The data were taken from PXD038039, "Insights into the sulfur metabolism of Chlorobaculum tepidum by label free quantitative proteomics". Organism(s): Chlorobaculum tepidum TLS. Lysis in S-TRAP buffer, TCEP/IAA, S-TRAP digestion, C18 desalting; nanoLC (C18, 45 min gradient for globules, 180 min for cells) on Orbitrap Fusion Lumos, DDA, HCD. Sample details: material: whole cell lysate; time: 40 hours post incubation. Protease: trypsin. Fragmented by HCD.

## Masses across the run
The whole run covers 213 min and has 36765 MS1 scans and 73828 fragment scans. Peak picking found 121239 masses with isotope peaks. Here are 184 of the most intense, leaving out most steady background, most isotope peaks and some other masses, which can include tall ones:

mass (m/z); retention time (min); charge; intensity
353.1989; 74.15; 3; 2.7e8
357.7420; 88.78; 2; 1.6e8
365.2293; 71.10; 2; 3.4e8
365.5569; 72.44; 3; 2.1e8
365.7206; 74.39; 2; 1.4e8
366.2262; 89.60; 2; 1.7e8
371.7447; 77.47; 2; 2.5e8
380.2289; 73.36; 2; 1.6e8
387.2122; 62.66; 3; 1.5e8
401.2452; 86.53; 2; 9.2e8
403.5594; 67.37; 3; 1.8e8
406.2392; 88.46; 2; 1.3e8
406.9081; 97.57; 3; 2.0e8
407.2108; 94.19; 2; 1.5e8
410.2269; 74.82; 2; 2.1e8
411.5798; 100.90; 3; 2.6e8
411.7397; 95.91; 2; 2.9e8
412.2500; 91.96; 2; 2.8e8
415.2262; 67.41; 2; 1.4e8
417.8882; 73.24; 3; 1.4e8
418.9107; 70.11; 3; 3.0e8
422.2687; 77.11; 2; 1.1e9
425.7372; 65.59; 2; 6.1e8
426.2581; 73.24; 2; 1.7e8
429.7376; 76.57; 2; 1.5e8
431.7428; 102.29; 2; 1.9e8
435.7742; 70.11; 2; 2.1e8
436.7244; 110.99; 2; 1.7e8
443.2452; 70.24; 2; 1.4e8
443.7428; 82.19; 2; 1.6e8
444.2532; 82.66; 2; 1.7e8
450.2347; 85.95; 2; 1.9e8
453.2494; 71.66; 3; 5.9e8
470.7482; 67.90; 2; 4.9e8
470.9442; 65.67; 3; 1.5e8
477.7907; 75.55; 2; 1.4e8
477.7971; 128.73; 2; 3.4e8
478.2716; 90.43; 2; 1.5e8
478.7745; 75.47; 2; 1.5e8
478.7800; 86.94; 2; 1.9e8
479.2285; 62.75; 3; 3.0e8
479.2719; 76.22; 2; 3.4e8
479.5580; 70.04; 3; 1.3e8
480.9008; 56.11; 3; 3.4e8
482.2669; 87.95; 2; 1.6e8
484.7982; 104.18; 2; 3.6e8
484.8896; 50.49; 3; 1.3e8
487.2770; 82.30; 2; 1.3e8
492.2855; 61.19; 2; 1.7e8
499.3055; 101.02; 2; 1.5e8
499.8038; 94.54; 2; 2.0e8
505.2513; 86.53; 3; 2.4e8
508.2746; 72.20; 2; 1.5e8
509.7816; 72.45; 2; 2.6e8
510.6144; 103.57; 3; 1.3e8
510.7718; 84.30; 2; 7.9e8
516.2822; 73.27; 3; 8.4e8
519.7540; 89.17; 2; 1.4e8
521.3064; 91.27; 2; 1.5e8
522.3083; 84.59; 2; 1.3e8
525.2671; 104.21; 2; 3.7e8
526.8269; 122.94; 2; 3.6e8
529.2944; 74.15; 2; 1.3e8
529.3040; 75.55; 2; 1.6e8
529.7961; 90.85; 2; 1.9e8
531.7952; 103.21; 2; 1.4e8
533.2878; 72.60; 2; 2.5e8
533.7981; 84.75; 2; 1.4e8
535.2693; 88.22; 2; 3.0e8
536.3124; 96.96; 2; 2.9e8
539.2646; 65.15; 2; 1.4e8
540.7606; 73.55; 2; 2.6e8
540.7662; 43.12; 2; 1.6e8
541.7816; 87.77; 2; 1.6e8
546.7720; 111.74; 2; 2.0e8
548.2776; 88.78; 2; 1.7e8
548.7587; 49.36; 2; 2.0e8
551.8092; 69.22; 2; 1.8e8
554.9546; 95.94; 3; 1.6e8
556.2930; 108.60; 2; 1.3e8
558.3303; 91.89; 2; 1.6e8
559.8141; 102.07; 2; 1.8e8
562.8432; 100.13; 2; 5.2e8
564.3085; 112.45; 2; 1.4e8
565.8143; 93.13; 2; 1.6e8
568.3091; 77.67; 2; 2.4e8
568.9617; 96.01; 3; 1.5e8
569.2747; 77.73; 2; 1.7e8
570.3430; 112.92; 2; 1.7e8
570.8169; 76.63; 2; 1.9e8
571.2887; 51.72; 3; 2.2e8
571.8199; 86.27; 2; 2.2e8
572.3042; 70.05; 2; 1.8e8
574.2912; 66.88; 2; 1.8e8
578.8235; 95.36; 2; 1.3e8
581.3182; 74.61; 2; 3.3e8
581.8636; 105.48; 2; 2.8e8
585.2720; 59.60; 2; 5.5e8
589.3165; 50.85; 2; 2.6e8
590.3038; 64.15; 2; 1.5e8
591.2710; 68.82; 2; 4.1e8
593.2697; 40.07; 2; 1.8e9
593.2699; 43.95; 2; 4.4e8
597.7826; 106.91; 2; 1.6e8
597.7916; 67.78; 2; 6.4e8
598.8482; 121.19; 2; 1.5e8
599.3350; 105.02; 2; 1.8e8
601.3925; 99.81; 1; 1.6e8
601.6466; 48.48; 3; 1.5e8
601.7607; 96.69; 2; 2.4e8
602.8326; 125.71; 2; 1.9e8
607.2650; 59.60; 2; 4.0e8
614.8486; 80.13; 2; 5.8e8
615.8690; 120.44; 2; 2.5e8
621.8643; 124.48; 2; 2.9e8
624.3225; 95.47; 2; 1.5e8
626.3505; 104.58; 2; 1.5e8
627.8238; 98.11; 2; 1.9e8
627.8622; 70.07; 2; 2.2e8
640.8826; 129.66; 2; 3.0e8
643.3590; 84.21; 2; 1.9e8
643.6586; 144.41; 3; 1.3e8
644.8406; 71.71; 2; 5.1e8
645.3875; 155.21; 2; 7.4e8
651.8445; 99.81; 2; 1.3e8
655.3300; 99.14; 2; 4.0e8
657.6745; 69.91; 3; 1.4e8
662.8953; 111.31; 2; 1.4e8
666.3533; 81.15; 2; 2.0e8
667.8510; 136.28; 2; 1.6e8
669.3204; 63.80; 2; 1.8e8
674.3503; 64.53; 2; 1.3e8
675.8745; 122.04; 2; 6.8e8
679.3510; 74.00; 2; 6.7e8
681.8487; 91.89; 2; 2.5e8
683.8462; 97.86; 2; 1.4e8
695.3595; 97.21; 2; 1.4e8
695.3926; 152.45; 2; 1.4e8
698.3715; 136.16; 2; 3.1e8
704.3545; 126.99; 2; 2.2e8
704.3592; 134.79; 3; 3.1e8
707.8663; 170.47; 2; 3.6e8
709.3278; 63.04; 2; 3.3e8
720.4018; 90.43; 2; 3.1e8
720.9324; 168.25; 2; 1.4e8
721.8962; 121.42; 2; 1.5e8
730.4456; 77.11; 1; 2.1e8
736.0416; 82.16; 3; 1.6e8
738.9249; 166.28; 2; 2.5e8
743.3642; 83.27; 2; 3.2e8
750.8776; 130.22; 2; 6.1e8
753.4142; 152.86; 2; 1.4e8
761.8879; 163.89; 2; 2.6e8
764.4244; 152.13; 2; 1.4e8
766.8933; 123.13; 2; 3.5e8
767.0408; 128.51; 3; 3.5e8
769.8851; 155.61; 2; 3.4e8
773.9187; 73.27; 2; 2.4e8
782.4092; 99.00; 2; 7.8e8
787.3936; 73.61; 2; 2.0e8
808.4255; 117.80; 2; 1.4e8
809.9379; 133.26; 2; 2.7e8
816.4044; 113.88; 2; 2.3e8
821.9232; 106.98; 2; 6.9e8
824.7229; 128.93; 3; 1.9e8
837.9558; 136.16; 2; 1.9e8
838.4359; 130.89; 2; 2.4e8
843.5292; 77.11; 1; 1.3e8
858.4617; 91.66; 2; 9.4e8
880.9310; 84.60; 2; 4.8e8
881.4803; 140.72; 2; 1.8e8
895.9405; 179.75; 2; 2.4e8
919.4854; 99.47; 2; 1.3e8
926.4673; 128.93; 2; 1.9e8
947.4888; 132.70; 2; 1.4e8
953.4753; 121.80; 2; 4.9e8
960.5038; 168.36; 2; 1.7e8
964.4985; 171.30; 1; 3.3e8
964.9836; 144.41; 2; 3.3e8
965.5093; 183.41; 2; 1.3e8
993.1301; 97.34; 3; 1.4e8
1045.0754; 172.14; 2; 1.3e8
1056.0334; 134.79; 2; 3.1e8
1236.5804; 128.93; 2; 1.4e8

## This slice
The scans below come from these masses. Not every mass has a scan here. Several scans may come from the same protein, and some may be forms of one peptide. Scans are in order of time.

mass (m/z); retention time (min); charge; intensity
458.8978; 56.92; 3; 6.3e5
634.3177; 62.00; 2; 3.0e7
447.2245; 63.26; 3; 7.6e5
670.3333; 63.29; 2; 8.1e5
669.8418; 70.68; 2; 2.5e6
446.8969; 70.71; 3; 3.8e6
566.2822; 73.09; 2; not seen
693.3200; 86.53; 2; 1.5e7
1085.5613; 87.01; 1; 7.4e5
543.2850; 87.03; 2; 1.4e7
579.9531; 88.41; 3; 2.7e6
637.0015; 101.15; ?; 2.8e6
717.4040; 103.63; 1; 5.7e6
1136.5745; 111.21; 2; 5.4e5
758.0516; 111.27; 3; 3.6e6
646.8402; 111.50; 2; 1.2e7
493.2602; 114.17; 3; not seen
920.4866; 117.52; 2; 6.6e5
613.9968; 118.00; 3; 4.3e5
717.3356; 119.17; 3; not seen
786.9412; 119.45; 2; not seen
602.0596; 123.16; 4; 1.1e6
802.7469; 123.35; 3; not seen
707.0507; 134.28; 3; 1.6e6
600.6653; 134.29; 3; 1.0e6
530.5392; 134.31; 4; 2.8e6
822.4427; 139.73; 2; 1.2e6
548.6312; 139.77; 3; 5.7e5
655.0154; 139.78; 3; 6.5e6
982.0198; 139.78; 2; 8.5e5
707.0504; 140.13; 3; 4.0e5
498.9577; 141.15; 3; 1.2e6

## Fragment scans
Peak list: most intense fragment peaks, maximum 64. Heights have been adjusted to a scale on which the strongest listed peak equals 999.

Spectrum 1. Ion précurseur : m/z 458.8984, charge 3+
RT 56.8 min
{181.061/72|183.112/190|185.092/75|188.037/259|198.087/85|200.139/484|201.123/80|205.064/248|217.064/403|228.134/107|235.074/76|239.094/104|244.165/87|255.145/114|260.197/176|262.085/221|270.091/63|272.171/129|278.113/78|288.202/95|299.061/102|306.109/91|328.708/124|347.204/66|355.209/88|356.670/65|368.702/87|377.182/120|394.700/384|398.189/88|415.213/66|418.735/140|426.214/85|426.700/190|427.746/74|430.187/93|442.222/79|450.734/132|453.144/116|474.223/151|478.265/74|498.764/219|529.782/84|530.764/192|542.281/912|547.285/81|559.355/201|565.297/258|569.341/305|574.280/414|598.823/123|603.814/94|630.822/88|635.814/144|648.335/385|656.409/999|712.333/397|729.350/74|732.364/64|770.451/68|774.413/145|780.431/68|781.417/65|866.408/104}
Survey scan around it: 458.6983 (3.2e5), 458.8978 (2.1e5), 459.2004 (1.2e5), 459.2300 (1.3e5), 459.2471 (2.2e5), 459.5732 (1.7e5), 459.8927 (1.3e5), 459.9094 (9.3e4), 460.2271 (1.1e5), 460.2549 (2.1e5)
Leading candidate: NLSINREEM(ox)PR
Chance of being right: 99%
Peaks accounted for: 200.139 (a2), 228.134 (b2), 255.145 (y2-NH3), 272.171 (y2), 355.209 (y3-CH4SO), 442.222 (y7-CH4SO 2+), 474.223 (y7 2+), 498.764 (y8-CH4SO 2+), 530.764 (y8 2+), 542.281 (y9-CH4SO 2+), 574.280 (y9 2+), 598.823 (y10-CH4SO 2+), 630.822 (y10 2+)

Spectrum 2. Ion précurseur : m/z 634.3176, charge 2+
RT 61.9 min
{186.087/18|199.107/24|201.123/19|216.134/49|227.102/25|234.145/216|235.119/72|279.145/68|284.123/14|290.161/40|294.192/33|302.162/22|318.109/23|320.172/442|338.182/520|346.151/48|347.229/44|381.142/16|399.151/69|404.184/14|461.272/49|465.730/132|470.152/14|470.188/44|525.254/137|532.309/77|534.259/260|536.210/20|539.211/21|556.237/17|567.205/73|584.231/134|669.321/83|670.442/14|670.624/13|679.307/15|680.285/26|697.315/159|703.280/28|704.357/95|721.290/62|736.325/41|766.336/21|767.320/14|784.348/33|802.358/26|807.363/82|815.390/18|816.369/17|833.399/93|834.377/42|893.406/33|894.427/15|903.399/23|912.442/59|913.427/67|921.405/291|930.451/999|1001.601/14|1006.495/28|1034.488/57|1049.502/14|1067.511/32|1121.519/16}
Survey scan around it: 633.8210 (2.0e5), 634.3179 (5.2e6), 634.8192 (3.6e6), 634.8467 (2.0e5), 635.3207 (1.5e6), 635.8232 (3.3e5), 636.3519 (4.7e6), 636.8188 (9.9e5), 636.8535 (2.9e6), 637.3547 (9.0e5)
Leading candidate: LSHLDPENQSK
Chance of being right: 75%
Peaks accounted for: 199.107 (internal-PE-CO), 201.123 (b2), 216.134 (y2-H2O), 227.102 (internal-PE), 234.145 (y2), 320.172 (b3-H2O), 338.182 (b3), 465.730 (y8 2+), 525.254 (y9-H2O 2+), 534.259 (y9 2+), 556.237 (internal-PENQS), 912.442 (y8-H2O), 913.427 (y8-NH3), 930.451 (y8), 1006.495 (a9), 1034.488 (b9), 1049.502 (y9-H2O), 1067.511 (y9), 1121.519 (b10)

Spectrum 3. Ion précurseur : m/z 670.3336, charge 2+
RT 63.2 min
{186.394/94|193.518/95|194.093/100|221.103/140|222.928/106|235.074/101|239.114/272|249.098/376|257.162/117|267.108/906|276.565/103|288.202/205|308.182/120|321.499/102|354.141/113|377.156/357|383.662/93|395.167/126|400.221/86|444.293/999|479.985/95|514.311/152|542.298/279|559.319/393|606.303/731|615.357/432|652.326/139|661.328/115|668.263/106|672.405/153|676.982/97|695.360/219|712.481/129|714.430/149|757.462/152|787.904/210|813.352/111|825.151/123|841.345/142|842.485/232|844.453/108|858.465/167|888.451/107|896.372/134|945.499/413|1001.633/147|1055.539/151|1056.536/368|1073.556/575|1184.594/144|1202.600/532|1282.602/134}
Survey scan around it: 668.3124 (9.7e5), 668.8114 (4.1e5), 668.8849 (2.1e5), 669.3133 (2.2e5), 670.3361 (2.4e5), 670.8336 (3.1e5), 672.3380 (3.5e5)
Leading candidate: HEQSGELN(deam)GLVR
Chance of being right: 99%
Peaks accounted for: 239.114 (a2), 249.098 (b2-H2O), 257.162 (y2-NH3), 267.108 (b2), 377.156 (b3-H2O), 395.167 (b3), 444.293 (y4), 542.298 (y5-NH3), 559.319 (y5), 661.328 (precursor-H2O 2+), 668.263 (b6), 672.405 (y6), 858.465 (y8), 896.372 (b8), 945.499 (y9), 1055.539 (y10-H2O), 1056.536 (y10-NH3), 1073.556 (y10), 1184.594 (y11-H2O), 1202.600 (y11)

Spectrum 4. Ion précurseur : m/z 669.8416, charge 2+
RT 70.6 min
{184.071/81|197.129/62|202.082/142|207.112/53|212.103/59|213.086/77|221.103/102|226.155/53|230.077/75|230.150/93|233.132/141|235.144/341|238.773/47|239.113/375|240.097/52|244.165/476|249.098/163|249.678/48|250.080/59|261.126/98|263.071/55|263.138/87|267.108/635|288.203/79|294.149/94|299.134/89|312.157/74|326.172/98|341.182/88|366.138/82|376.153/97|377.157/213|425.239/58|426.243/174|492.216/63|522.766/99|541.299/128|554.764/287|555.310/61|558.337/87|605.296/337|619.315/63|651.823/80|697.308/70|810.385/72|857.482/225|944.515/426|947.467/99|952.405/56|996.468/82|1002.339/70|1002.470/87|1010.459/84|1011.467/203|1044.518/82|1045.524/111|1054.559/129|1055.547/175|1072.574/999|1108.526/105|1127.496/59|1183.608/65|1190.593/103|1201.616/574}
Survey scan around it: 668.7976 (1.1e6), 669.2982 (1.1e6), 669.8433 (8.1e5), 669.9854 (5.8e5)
Compared with scan 3, this peptide measures about 0.98 Da lighter. Shared peaks include that scan's b2. Shifted by that mass: that scan's y5 to 558.337, y8 to 857.482, y9 to 944.515, y10 to 1072.574, y11 to 1201.616.
Leading candidate: HEQSGELNGLVR
Chance of being right: 99%
Peaks accounted for: 239.113 (a2), 249.098 (b2-H2O), 267.108 (b2), 377.157 (b3-H2O), 558.337 (y5), 857.482 (y8), 944.515 (y9), 952.405 (b9), 1054.559 (y10-H2O), 1055.547 (y10-NH3), 1072.574 (y10), 1183.608 (y11-H2O), 1201.616 (y11)

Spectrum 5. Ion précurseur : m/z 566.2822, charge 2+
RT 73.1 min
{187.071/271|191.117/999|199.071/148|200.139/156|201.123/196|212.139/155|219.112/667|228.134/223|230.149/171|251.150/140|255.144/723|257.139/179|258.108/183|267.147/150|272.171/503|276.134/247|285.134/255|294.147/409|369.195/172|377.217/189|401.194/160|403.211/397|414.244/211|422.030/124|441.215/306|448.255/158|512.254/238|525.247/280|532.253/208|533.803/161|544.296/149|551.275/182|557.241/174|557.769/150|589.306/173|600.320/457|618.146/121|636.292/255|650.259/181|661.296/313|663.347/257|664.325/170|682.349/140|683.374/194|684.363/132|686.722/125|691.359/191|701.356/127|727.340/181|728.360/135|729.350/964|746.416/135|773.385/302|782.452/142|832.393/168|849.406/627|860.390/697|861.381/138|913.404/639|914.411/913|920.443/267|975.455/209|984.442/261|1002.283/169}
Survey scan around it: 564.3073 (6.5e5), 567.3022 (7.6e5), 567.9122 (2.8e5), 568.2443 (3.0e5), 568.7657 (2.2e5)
Leading candidate: SINREEMPR
Chance of being right: 99%
Peaks accounted for: 201.123 (b2), 255.144 (y2-NH3), 272.171 (y2), 403.211 (y3), 532.253 (y4), 557.769 (precursor-NH3 2+), 661.296 (y5), 701.356 (a6), 729.350 (b6), 832.393 (a7), 860.390 (b7), 914.411 (y7-NH3)

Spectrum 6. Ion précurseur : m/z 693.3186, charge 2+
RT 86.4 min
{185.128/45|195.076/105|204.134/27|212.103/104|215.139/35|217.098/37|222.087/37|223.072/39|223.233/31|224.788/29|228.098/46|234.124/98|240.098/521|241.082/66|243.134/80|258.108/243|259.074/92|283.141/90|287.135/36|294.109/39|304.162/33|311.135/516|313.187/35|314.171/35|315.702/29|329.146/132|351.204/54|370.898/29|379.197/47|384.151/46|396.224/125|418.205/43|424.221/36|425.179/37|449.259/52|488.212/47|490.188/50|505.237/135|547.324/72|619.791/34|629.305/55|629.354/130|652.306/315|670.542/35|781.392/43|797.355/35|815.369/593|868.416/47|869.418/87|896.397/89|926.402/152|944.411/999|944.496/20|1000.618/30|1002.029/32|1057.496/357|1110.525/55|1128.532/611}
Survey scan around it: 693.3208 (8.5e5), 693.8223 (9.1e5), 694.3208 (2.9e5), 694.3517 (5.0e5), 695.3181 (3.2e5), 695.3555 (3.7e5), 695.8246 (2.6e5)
Leading candidate: EQAIEYFSNER
Chance of being right: 99%
Peaks accounted for: 185.128 (internal-AI), 215.139 (internal-IE-CO), 240.098 (b2-H2O), 241.082 (b2-NH3), 243.134 (internal-IE), 258.108 (b2), 287.135 (y2-NH3), 304.162 (y2), 311.135 (b3-H2O), 313.187 (internal-QAI), 314.171 (internal-AIE), 329.146 (b3), 418.205 (y3), 424.221 (b4-H2O), 488.212 (y4-NH3), 505.237 (y4), 619.791 (y10-H2O 2+), 652.306 (y5), 797.355 (y6-H2O), 815.369 (y6), 926.402 (y7-H2O), 944.411 (y7), 1057.496 (y8), 1110.525 (y9-H2O), 1128.532 (y9)

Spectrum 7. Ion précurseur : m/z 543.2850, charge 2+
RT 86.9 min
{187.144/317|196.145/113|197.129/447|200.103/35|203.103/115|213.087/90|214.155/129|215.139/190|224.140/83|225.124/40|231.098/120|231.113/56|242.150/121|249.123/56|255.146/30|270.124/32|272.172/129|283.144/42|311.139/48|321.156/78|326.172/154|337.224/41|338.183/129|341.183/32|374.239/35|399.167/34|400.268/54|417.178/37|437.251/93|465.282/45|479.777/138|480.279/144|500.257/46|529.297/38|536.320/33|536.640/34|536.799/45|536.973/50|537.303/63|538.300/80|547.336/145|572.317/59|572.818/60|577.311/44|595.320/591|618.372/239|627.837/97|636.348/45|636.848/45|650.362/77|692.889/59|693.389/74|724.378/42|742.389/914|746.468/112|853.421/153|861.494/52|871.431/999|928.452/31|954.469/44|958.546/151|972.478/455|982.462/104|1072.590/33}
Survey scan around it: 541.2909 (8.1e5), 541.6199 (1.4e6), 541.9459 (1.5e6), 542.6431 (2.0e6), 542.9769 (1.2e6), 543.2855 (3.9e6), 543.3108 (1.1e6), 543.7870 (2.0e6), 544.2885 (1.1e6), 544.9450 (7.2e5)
Leading candidate: LTEFGTVYR
Chance of being right: 99%
Peaks accounted for: 187.144 (a2), 197.129 (b2-H2O), 203.103 (internal-TE-CO), 213.087 (internal-TE-H2O), 215.139 (b2), 231.098 (internal-TE), 321.156 (y2-NH3), 326.172 (b3-H2O), 338.183 (y2), 437.251 (y3), 538.300 (y4), 577.311 (y5-H2O), 595.320 (y5), 724.378 (y6-H2O), 742.389 (y6), 853.421 (y7-H2O), 871.431 (y7), 954.469 (y8-H2O), 972.478 (y8)

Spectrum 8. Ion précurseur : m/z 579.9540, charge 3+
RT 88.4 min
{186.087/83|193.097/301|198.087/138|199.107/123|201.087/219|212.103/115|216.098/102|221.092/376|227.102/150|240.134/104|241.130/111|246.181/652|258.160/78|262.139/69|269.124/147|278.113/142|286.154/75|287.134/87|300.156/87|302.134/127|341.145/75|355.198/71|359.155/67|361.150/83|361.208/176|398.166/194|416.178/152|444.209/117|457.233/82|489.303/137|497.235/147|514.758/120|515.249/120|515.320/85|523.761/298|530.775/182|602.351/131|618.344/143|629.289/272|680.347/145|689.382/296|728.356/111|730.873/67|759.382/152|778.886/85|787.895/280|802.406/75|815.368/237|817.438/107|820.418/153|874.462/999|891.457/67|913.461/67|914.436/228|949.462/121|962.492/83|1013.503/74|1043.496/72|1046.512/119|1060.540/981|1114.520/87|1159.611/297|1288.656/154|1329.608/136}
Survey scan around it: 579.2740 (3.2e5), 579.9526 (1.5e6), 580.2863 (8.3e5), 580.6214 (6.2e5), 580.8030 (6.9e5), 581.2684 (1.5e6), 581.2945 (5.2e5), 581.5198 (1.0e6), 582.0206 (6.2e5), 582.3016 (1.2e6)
Leading candidate: YGGTAEVWGQAEKDVK
Chance of being right: 99%
Peaks accounted for: 186.087 (internal-GQ), 193.097 (a2), 198.087 (internal-GGT-H2O), 201.087 (internal-AE), 216.098 (internal-GGT), 221.092 (b2), 246.181 (y2), 258.160 (internal-VW-CO), 278.113 (b3), 286.154 (internal-VW), 287.134 (internal-GGTA), 300.156 (internal-AEV), 302.134 (internal-TAE), 359.155 (internal-GTAE), 361.150 (b4-H2O), 361.208 (y3), 444.209 (internal-AEKD), 489.303 (y4), 530.775 (y9 2+), 618.344 (y5), 680.347 (y12 2+), 689.382 (y6), 730.873 (y13 2+), 759.382 (y14 2+), 778.886 (y15-H2O 2+), 787.895 (y15 2+), 817.438 (y7), 874.462 (y8), 1060.540 (y9), 1159.611 (y10), 1288.656 (y11)

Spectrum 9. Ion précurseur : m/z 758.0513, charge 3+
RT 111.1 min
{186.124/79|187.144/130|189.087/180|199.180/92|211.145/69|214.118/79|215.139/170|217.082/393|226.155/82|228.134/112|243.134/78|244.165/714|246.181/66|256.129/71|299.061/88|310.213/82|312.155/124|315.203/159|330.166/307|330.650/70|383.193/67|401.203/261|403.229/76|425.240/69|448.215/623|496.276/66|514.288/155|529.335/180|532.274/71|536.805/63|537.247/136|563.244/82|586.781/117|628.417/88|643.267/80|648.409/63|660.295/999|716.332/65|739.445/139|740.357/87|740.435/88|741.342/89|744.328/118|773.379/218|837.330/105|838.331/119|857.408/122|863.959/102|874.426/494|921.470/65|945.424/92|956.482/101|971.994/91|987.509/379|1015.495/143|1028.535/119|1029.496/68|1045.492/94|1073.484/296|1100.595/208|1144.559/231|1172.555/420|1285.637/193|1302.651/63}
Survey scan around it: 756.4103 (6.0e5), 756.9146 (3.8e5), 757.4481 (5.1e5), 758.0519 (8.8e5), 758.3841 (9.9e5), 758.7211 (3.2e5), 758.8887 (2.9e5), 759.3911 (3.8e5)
Leading candidate: SEITDDRQQVIITLPDGSER
Chance of being right: 99%
Peaks accounted for: 187.144 (internal-IT-CO), 189.087 (a2), 211.145 (internal-LP), 215.139 (internal-IT), 217.082 (b2), 228.134 (internal-QV), 243.134 (internal-EI), 312.155 (b3-H2O), 330.166 (b3), 330.650 (y6 2+), 383.193 (internal-LPDG), 448.215 (y4), 537.247 (b9 2+), 563.244 (y5), 586.781 (b10 2+), 660.295 (y6), 773.379 (y7), 863.959 (y15 2+), 874.426 (y8), 921.470 (y16 2+), 945.424 (b8), 971.994 (y17 2+), 987.509 (y9), 1028.535 (y18 2+), 1045.492 (a9), 1073.484 (b9), 1100.595 (y10), 1144.559 (a10), 1172.555 (b10), 1285.637 (b11)

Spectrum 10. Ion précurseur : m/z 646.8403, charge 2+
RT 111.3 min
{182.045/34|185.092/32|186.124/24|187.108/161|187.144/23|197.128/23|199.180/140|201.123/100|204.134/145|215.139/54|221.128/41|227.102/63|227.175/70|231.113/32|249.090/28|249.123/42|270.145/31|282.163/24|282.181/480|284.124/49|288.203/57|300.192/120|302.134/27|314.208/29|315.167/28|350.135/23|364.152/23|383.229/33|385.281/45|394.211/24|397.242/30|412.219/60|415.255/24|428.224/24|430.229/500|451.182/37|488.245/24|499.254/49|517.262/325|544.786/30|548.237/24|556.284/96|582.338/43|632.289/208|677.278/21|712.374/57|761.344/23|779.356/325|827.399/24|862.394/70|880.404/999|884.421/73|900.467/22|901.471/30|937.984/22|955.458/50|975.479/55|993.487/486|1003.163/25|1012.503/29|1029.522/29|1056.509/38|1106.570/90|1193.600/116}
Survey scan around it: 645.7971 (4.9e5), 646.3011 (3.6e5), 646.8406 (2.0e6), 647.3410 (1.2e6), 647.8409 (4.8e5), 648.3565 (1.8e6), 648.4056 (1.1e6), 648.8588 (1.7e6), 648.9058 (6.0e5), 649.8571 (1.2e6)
Leading candidate: VSIITFDSPEGK
Chance of being right: 99%
Peaks accounted for: 185.092 (internal-SP), 186.124 (y2-H2O), 187.108 (b2), 187.144 (internal-IT-CO), 197.128 (internal-IT-H2O), 199.180 (internal-II-CO), 201.123 (internal-SI), 204.134 (y2), 215.139 (internal-IT), 221.128 (internal-TF-CO), 227.102 (internal-PE), 227.175 (internal-II), 231.113 (internal-TF-H2O), 249.123 (internal-TF), 282.181 (b3-H2O), 284.124 (internal-PEG), 300.192 (b3), 314.208 (internal-SII), 315.167 (y3-H2O), 350.135 (internal-FDS), 364.152 (internal-TFD), 412.219 (y4-H2O), 415.255 (internal-SIIT), 430.229 (y4), 451.182 (internal-TFDS), 488.245 (y9-H2O 2+), 499.254 (y5-H2O), 517.262 (y5), 544.786 (y10-H2O 2+), 632.289 (y6), 761.344 (y7-H2O), 779.356 (y7), 862.394 (y8-H2O), 880.404 (y8), 975.479 (y9-H2O), 993.487 (y9), 1106.570 (y10), 1193.600 (y11)

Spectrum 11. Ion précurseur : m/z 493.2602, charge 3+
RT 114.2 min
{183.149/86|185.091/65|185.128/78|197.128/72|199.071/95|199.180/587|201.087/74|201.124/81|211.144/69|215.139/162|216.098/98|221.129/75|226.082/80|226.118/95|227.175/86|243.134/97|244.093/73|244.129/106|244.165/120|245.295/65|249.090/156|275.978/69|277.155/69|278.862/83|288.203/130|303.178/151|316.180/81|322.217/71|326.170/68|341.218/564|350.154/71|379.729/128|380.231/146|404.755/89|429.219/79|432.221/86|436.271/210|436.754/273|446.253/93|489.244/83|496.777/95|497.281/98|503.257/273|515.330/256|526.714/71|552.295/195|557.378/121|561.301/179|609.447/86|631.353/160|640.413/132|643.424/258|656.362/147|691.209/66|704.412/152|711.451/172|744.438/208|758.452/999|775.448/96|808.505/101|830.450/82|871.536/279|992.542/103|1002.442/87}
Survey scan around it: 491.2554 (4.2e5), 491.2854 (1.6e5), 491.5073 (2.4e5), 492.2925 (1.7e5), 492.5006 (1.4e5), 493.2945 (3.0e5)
Leading candidate: NELETFLKAEQR
Chance of being right: 99%
Peaks accounted for: 216.098 (a2), 226.082 (b2-H2O), 244.093 (b2), 303.178 (y2), 316.180 (y5 2+), 432.221 (y3), 446.253 (y7 2+), 496.777 (y8 2+), 497.281 (y8 2+ isotope), 503.257 (y4), 552.295 (y9-H2O 2+), 561.301 (y9 2+), 631.353 (y5), 744.438 (y6)

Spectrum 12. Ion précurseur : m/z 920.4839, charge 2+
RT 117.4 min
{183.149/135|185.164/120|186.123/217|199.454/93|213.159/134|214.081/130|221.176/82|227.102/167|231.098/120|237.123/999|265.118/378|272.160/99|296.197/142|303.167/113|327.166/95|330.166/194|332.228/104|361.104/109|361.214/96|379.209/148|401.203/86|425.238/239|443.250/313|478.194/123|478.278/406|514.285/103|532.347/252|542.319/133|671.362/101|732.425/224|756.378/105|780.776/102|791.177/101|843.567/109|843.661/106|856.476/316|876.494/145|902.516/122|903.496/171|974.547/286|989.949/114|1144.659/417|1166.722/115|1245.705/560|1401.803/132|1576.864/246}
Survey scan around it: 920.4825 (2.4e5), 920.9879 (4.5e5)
Leading candidate: TYSSGVTGLEIAESIGKK
Chance of being right: 90%
Peaks accounted for: 237.123 (a2), 265.118 (b2), 272.160 (internal-TGL), 330.166 (internal-ESI), 332.228 (y3), 401.203 (internal-TGLE), 478.194 (b5-H2O), 532.347 (y5), 732.425 (y7), 974.547 (y9), 1144.659 (y11), 1245.705 (y12), 1401.803 (y14)

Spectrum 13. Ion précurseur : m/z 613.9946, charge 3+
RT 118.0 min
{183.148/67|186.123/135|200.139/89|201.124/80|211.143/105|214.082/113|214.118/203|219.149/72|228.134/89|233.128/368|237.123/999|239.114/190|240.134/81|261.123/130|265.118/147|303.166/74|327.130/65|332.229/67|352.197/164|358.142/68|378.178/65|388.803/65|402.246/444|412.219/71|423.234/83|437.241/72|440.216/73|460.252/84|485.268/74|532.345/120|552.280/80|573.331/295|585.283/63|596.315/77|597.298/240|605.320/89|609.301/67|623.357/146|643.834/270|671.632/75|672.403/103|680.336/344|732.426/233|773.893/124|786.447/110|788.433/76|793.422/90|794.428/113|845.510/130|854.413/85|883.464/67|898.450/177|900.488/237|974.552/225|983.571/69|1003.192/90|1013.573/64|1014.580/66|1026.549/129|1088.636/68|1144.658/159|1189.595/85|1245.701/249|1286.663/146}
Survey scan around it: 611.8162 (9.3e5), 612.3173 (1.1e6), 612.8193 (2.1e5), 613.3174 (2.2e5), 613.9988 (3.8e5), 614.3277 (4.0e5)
The same neutral mass as scan 12, in a different charge state. The peaks in common include that scan's b2, y3, y5, y7, y9, y11 and y12.
Leading candidate: TYSSGVTGLEIAESIGKK
Chance of being right: 90%
Peaks accounted for: 237.123 (a2), 265.118 (b2), 332.229 (y3), 532.345 (y5), 623.357 (y12 2+), 732.426 (y7), 788.433 (y16 2+), 845.510 (y8), 974.552 (y9), 1144.658 (y11), 1245.701 (y12)
Apparently also in the isolation window: THLAEAGINPYPYKFDVTTTSK/4 at m/z 614.06, with 239.114 (b2), 352.197 (b3), 423.234 (b4), 552.280 (b5), 680.336 (b7), 793.422 (b8), 898.450 (y8), 1026.549 (y9), 1286.663 (y11)

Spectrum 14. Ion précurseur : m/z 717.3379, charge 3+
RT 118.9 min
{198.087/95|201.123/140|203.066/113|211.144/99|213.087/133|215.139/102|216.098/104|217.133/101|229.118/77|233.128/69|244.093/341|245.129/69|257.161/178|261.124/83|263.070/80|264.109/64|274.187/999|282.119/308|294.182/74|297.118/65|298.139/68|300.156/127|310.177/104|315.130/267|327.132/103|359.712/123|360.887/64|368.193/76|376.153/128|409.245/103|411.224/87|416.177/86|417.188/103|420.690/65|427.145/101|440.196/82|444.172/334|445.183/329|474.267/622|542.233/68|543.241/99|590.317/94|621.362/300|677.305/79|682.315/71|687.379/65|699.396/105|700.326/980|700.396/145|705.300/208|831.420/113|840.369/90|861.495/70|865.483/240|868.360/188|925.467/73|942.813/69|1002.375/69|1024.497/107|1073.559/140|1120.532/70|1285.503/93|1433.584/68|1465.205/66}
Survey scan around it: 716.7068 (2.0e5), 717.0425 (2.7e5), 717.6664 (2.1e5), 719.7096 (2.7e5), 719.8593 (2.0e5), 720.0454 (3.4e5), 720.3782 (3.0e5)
Leading candidate: SGHYPYYSDSQFPPLTYK
Chance of being right: 90%
Peaks accounted for: 264.109 (b3-H2O), 282.119 (b3), 310.177 (y2), 359.712 (y6 2+), 409.245 (internal-PPLT), 411.224 (y3), 417.188 (a4), 445.183 (b4), 542.233 (b5), 621.362 (y5), 677.305 (a6), 700.396 (y6-H2O), 705.300 (b6), 840.369 (a7), 865.483 (y7), 868.360 (b7), 1285.503 (b11)

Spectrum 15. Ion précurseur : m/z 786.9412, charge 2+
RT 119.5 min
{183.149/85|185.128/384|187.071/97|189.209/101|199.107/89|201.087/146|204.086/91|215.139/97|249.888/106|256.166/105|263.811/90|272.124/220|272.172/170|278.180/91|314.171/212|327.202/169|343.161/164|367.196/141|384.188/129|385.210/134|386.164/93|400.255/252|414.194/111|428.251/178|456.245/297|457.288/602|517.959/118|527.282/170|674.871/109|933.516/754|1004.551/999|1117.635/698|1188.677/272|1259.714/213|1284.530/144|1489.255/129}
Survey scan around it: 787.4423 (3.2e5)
Leading candidate: LAEAALAFTIDGKPR
Chance of being right: 99%
Peaks accounted for: 185.128 (b2), 201.087 (internal-AE), 215.139 (internal-TI), 256.166 (internal-AAL), 272.124 (internal-AEA), 272.172 (y2), 314.171 (b3), 327.202 (internal-AALA), 343.161 (internal-AEAA), 367.196 (b4-H2O), 385.210 (b4), 428.251 (a5), 456.245 (b5), 457.288 (y4), 933.516 (y8), 1004.551 (y9), 1117.635 (y10), 1188.677 (y11), 1259.714 (y12)

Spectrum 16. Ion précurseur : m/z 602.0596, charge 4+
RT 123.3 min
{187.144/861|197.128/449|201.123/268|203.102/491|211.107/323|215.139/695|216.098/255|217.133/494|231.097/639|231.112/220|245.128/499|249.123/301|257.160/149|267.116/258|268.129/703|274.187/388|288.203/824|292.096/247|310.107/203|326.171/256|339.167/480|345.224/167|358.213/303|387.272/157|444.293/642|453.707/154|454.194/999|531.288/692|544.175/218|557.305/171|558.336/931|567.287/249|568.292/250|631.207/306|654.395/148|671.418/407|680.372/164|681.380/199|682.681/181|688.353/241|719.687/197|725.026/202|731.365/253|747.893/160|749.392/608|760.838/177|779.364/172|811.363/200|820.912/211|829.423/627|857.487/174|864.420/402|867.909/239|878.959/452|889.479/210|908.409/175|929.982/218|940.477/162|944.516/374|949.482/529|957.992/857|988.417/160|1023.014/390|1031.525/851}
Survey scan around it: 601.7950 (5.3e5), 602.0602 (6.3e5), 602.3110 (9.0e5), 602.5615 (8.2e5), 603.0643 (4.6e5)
Compared with scan 4, this peptide measures about 1066.54 Da heavier. Shared peaks include that scan's y5, y8 and y9.
Leading candidate: LTEFGTVYRHEQSGELNGLVR
Chance of being right: 99%
Peaks accounted for: 187.144 (a2), 197.128 (b2-H2O), 201.123 (internal-TV), 203.102 (internal-TE-CO), 215.139 (b2), 216.098 (internal-QS), 231.097 (internal-TE), 257.160 (y2-NH3), 274.187 (y2), 326.171 (b3-H2O), 387.272 (y3), 444.293 (y4), 558.336 (y5), 654.395 (y6-NH3), 671.418 (y6), 731.365 (b12 2+), 747.893 (y13 2+), 820.912 (y14-NH3 2+), 829.423 (y14 2+), 857.487 (y8), 867.909 (b15 2+), 878.959 (y15 2+), 944.516 (y9), 949.482 (y17-NH3 2+), 957.992 (y17 2+), 1023.014 (y18-NH3 2+), 1031.525 (y18 2+)

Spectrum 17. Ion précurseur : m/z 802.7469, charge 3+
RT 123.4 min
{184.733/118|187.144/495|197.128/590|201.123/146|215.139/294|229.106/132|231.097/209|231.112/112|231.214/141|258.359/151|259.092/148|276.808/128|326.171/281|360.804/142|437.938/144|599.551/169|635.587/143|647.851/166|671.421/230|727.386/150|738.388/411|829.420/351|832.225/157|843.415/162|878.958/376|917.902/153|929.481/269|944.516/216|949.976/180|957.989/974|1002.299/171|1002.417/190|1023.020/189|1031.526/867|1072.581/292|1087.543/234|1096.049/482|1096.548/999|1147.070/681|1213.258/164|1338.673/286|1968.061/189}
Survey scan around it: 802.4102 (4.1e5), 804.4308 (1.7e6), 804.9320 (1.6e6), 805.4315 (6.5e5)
Leading candidate: LTEFGTVYRHEQSGELNGLVR isolated at M+1
Chance of being right: 99%
Peaks accounted for: 187.144 (a2), 197.128 (b2-H2O), 201.123 (internal-TV), 215.139 (b2), 231.097 (internal-TE), 326.171 (b3-H2O), 671.421 (y6), 829.420 (y14 2+), 878.958 (y15 2+), 929.481 (y16 2+), 944.516 (y9), 957.989 (y17 2+), 1023.020 (y18-NH3 2+), 1031.526 (y18 2+), 1072.581 (y10), 1087.543 (y19-NH3 2+), 1096.049 (y19 2+), 1096.548 (y19 2+ isotope), 1338.673 (y12)

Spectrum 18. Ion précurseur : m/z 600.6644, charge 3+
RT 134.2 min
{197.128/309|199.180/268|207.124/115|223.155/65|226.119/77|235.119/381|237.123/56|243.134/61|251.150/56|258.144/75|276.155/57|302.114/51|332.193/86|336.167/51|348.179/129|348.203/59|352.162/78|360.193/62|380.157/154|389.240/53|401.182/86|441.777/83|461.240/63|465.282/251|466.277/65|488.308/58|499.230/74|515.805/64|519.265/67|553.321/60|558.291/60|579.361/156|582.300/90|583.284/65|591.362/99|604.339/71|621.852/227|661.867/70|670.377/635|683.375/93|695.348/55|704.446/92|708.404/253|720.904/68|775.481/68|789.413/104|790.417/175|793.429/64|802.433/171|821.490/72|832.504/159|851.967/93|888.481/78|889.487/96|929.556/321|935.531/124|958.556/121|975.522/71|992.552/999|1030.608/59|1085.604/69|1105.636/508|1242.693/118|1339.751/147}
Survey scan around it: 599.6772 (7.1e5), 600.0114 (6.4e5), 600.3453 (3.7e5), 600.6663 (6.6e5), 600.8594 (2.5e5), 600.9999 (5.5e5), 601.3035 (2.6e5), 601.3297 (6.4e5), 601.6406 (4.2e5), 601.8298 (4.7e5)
Leading candidate: PVYTPHIGNIELYKR
Chance of being right: 99%
Peaks accounted for: 197.128 (b2), 207.124 (internal-PH-CO), 223.155 (internal-HI-CO), 235.119 (internal-PH), 243.134 (internal-IE), 251.150 (internal-HI), 336.167 (internal-TPH), 348.179 (b6 2+), 348.203 (internal-PHI), 360.193 (b3), 461.240 (b4), 466.277 (y3), 499.230 (internal-YTPH), 519.265 (internal-PHIGN), 553.321 (y9 2+), 558.291 (b5), 579.361 (y4), 621.852 (y10 2+), 661.867 (y11-NH3 2+), 670.377 (y11 2+), 695.348 (b6), 708.404 (y5), 720.904 (y12 2+), 790.417 (b7-H2O), 793.429 (y13-H2O 2+), 802.433 (y13 2+), 821.490 (y6), 851.967 (y14 2+), 935.531 (y7), 975.522 (y8-NH3), 992.552 (y8), 1105.636 (y9), 1242.693 (y10), 1339.751 (y11)

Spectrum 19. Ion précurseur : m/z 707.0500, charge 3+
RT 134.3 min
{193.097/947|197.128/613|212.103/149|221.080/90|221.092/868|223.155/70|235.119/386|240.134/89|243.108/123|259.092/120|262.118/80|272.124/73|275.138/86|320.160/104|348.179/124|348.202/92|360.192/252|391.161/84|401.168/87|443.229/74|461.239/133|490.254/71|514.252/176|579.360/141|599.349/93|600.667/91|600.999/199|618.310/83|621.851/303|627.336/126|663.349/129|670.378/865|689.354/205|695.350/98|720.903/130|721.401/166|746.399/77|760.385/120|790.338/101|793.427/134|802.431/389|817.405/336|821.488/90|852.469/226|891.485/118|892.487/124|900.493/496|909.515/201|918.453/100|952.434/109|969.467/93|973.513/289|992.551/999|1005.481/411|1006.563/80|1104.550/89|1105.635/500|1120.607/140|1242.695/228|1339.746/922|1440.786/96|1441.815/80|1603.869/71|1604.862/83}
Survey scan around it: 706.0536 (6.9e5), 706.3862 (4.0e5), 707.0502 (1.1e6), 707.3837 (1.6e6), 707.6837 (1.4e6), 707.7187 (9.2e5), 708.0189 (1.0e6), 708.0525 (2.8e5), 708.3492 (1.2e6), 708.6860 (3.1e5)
Compared with scan 18, the neutral mass is about 319.16 Da heavier. The two peak together, so the shorter may have broken off the longer in the ion source. Shared peaks include that scan's y8, y9, y10, y10 2+, y11, y11 2+, y12 2+ and y13 2+.
Leading candidate: GYVPVYTPHIGNIELYKR
Chance of being right: 99%
Peaks accounted for: 193.097 (a2), 197.128 (internal-VP), 221.092 (b2), 235.119 (internal-PH), 320.160 (b3), 348.202 (internal-PHI), 360.192 (internal-YVP), 461.239 (internal-PVYT), 579.360 (y4), 600.667 (y15 3+), 621.851 (y10 2+), 670.378 (y11 2+), 695.350 (internal-PVYTPH), 720.903 (y12 2+), 721.401 (y12 2+ isotope), 793.427 (y13-H2O 2+), 802.431 (y13 2+), 821.488 (y6), 891.485 (y15-H2O 2+), 900.493 (y15 2+), 992.551 (y8), 1105.635 (y9), 1242.695 (y10), 1339.746 (y11), 1440.786 (y12), 1603.869 (y13), 1604.862 (y13 isotope)
Apparently also in the isolation window: NGAFDPSTIGSVPNVGLM(ox)AQK/3 at m/z 707.02, with 243.108 (b3), 663.349 (y6), 790.338 (b8), 973.513 (y9)

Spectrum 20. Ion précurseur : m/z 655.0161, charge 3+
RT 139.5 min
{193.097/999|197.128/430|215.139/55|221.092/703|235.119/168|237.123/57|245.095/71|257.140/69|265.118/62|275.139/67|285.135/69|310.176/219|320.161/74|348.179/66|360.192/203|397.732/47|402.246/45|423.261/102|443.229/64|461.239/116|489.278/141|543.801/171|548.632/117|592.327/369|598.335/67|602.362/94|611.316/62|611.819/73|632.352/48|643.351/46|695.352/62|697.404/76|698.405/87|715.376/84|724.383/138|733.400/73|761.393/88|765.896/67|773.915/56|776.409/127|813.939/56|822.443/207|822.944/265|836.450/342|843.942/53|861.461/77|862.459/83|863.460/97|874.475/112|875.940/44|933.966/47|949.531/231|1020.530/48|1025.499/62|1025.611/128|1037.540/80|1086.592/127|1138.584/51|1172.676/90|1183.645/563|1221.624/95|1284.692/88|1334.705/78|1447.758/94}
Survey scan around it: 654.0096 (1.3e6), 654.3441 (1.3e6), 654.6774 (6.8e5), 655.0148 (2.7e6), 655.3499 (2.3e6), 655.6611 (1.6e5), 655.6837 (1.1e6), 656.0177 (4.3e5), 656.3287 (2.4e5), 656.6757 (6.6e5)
Compared with scan 19, this peptide measures about 156.10 Da lighter. Recurring here: scan 19's b2 and b3. Moved by the same mass, divided by the ion's charge: scan 19's y4 to 423.261 (y3 here), y8 to 836.450 (y7 here), y9 to 949.531 (y8 here), y10 to 1086.592 (y9 here), y10 2+ to 543.801 (y9 2+ here).
Leading candidate: GYVPVYTPHIGNIELYK
Chance of being right: 99%
Peaks accounted for: 193.097 (a2), 197.128 (internal-VP), 221.092 (b2), 235.119 (internal-PH), 237.123 (internal-YT-CO), 265.118 (internal-YT), 310.176 (y2), 320.161 (b3), 360.192 (internal-YVP), 423.261 (y3), 461.239 (internal-PVYT), 543.801 (y9 2+), 548.632 (y14 3+), 592.327 (y10 2+), 632.352 (internal-PHIGNI), 695.352 (internal-PVYTPH), 715.376 (y12-H2O 2+), 724.383 (y12 2+), 773.915 (y13 2+), 822.443 (y14 2+), 822.944 (y14 2+ isotope), 836.450 (y7), 863.460 (y15-NH3 2+), 949.531 (y8), 1086.592 (y9), 1183.645 (y10), 1284.692 (y11), 1447.758 (y12)
Apparently also in the isolation window: VTHLFVPM(ox)ASGAMISGIGR/3 at m/z 654.01, with 402.246 (y4), 489.278 (y5), 598.335 (b5), 602.362 (y6), 697.404 (b6), 733.400 (y7), 861.461 (y9)

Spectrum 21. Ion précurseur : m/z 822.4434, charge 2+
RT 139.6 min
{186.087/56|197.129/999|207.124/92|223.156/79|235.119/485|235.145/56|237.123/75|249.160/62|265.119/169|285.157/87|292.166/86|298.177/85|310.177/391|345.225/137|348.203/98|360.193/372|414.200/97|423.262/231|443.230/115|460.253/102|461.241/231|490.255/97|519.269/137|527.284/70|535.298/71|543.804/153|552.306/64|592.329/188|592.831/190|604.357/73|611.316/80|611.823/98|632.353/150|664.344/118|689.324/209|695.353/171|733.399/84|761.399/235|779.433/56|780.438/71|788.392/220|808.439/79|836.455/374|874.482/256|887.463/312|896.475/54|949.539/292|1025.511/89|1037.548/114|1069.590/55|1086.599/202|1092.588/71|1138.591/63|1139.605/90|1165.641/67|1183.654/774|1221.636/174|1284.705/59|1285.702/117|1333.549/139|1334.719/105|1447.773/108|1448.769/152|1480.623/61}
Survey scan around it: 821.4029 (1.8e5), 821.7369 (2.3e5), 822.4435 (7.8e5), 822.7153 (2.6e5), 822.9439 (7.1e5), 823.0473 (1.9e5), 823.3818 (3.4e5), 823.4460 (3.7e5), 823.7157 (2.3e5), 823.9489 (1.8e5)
Relative to scan 18, the neutral mass is about 156.10 Da lighter. Recurring here: that scan's b2, b3, b4 and b6. Moved by the same mass: scan 18's y3 to 310.177 (y2 here), y4 to 423.262 (y3 here), y5 to 552.306 (y4 here), y7 to 779.433 (y6 here), y8 to 836.455 (y7 here).
Leading candidate: PVYTPHIGNIELYK
Chance of being right: 99%
Peaks accounted for: 197.129 (b2), 207.124 (internal-PH-CO), 235.119 (internal-PH), 237.123 (internal-YT-CO), 265.119 (internal-YT), 285.157 (internal-IGN), 292.166 (y2-H2O), 310.177 (y2), 348.203 (internal-PHI), 360.193 (b3), 414.200 (internal-GNIE), 423.262 (y3), 443.230 (b4-H2O), 461.241 (b4), 490.255 (b9 2+), 519.269 (internal-PHIGN), 543.804 (y9 2+), 552.306 (y4), 592.329 (y10 2+), 592.831 (y10 2+ isotope), 611.316 (b11 2+), 611.823 (b11 2+ isotope), 632.353 (internal-PHIGNI), 695.353 (b6), 779.433 (y6), 780.438 (a7), 808.439 (b7), 836.455 (y7), 949.539 (y8), 1086.599 (y9), 1092.588 (b10), 1165.641 (y10-H2O), 1183.654 (y10), 1221.636 (b11), 1284.705 (y11), 1334.719 (b12), 1447.773 (y12), 1448.769 (y12 isotope)

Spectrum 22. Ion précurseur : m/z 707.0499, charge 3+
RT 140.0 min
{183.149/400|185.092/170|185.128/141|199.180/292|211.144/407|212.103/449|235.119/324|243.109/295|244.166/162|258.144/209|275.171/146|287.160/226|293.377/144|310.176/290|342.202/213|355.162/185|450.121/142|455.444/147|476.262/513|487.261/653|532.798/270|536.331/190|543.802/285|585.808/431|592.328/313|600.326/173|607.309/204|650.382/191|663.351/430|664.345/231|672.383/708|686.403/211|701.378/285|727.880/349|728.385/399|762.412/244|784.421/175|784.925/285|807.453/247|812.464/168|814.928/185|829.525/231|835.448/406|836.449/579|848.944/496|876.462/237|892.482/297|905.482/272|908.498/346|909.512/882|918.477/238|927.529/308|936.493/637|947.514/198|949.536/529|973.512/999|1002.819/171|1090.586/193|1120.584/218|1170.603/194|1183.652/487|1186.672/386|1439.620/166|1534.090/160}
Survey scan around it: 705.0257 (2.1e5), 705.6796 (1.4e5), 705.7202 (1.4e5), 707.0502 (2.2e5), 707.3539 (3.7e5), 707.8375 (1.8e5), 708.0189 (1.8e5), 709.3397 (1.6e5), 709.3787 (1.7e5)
Compared with scan 20, the neutral mass is about 156.10 Da heavier. The peaks in common include scan 20's y2, y7, y8, y9 2+, y10 and y10 2+. Shifted by that mass: that scan's b3 to 476.262 (b4 here).
Leading candidate: RGYVPVYTPHIGNIELYK
Chance of being right: 99%
Peaks accounted for: 235.119 (internal-PH), 287.160 (b5 2+), 310.176 (y2), 476.262 (b4), 543.802 (y9 2+), 585.808 (b10 2+), 592.328 (y10 2+), 672.383 (b6), 701.378 (precursor-NH3 3+), 727.880 (b13 2+), 728.385 (b13 2+ isotope), 762.412 (y6-NH3), 784.421 (b14 2+), 784.925 (b14 2+ isotope), 807.453 (a7), 835.448 (b7), 836.449 (y7), 848.944 (b15 2+), 905.482 (b16 2+), 908.498 (a8), 918.477 (b8-H2O), 936.493 (b8), 949.536 (y8), 973.512 (y17-NH3 2+), 1170.603 (b10), 1183.652 (y10)

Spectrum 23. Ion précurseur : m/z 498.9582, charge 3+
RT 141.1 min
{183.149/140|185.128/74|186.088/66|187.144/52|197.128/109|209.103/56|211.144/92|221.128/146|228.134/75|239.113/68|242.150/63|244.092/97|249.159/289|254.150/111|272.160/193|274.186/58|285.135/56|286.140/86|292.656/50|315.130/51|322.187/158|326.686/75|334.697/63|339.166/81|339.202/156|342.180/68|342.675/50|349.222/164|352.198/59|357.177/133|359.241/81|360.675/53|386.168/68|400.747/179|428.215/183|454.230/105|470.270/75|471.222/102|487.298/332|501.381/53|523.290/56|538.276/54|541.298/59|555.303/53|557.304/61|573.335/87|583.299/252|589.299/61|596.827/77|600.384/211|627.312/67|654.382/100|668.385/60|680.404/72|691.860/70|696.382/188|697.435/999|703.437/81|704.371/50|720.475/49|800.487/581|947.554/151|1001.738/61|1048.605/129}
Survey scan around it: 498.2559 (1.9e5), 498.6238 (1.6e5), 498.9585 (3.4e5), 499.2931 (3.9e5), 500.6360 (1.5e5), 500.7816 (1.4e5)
Leading candidate: IYGITFPSDKLLK
Chance of being right: 95%
Peaks accounted for: 187.144 (y3 2+), 249.159 (a2), 400.747 (y7 2+), 501.381 (y4), 703.437 (y6), 800.487 (y7), 947.554 (y8), 1048.605 (y9)
Apparently also in the isolation window: LAHFNITPLQIAR/3 at m/z 498.62, with 185.128 (b2), 322.187 (b3), 359.241 (y3), 487.298 (y4), 583.299 (b5), 600.384 (y5), 696.382 (b6), 697.435 (y6)

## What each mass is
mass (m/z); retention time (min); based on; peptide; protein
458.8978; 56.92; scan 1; NLSINREEM(ox)PR; thrS
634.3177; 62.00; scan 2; LSHLDPENQSK (uncertain); -
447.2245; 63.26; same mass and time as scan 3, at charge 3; HEQSGELN(deam)GLVR; thrS
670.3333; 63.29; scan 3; HEQSGELN(deam)GLVR; thrS
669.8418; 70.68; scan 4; HEQSGELNGLVR; thrS
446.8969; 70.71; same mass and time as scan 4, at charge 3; HEQSGELNGLVR; thrS
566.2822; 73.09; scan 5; SINREEMPR; thrS
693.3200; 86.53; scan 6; EQAIEYFSNER; thrS
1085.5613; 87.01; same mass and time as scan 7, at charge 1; LTEFGTVYR; thrS
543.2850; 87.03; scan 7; LTEFGTVYR; thrS
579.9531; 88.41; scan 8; YGGTAEVWGQAEKDVK; thrS
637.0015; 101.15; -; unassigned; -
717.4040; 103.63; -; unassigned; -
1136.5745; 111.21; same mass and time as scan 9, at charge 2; SEITDDRQQVIITLPDGSER; thrS
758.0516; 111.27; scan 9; SEITDDRQQVIITLPDGSER; thrS
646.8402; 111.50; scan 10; VSIITFDSPEGK; thrS
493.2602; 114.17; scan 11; NELETFLKAEQR; thrS
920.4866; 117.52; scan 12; TYSSGVTGLEIAESIGKK; thrS
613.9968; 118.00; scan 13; TYSSGVTGLEIAESIGKK; thrS
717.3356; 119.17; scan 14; SGHYPYYSDSQFPPLTYK; thrS
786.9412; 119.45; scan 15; LAEAALAFTIDGKPR; thrS
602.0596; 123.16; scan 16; LTEFGTVYRHEQSGELNGLVR; thrS
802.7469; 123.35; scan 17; LTEFGTVYRHEQSGELNGLVR isolated at M+1; thrS
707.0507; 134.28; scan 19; GYVPVYTPHIGNIELYKR; thrS
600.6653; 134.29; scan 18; PVYTPHIGNIELYKR; thrS
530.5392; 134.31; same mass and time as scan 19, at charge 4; GYVPVYTPHIGNIELYKR; thrS
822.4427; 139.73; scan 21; PVYTPHIGNIELYK; thrS
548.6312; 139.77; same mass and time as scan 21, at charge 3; PVYTPHIGNIELYK; thrS
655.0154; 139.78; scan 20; GYVPVYTPHIGNIELYK; thrS
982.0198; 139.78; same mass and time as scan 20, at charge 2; GYVPVYTPHIGNIELYK; thrS
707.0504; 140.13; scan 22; RGYVPVYTPHIGNIELYK; thrS
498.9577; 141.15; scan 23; IYGITFPSDKLLK; thrS

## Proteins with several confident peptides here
- Scans 1, 3, 4, 5, 6, 7, 8, 9, 10, 11, 12, 13, 14, 15, 16, 17, 18, 19, 20, 21, 22 and 23: 19 peptides of Threonine--tRNA ligase (thrS, Q8KAN0). These scans cover residues 2-54, 66-77, 140-161, 228-240, 286-297, 299-335, 372-392 and 448-463 of its 657 residues.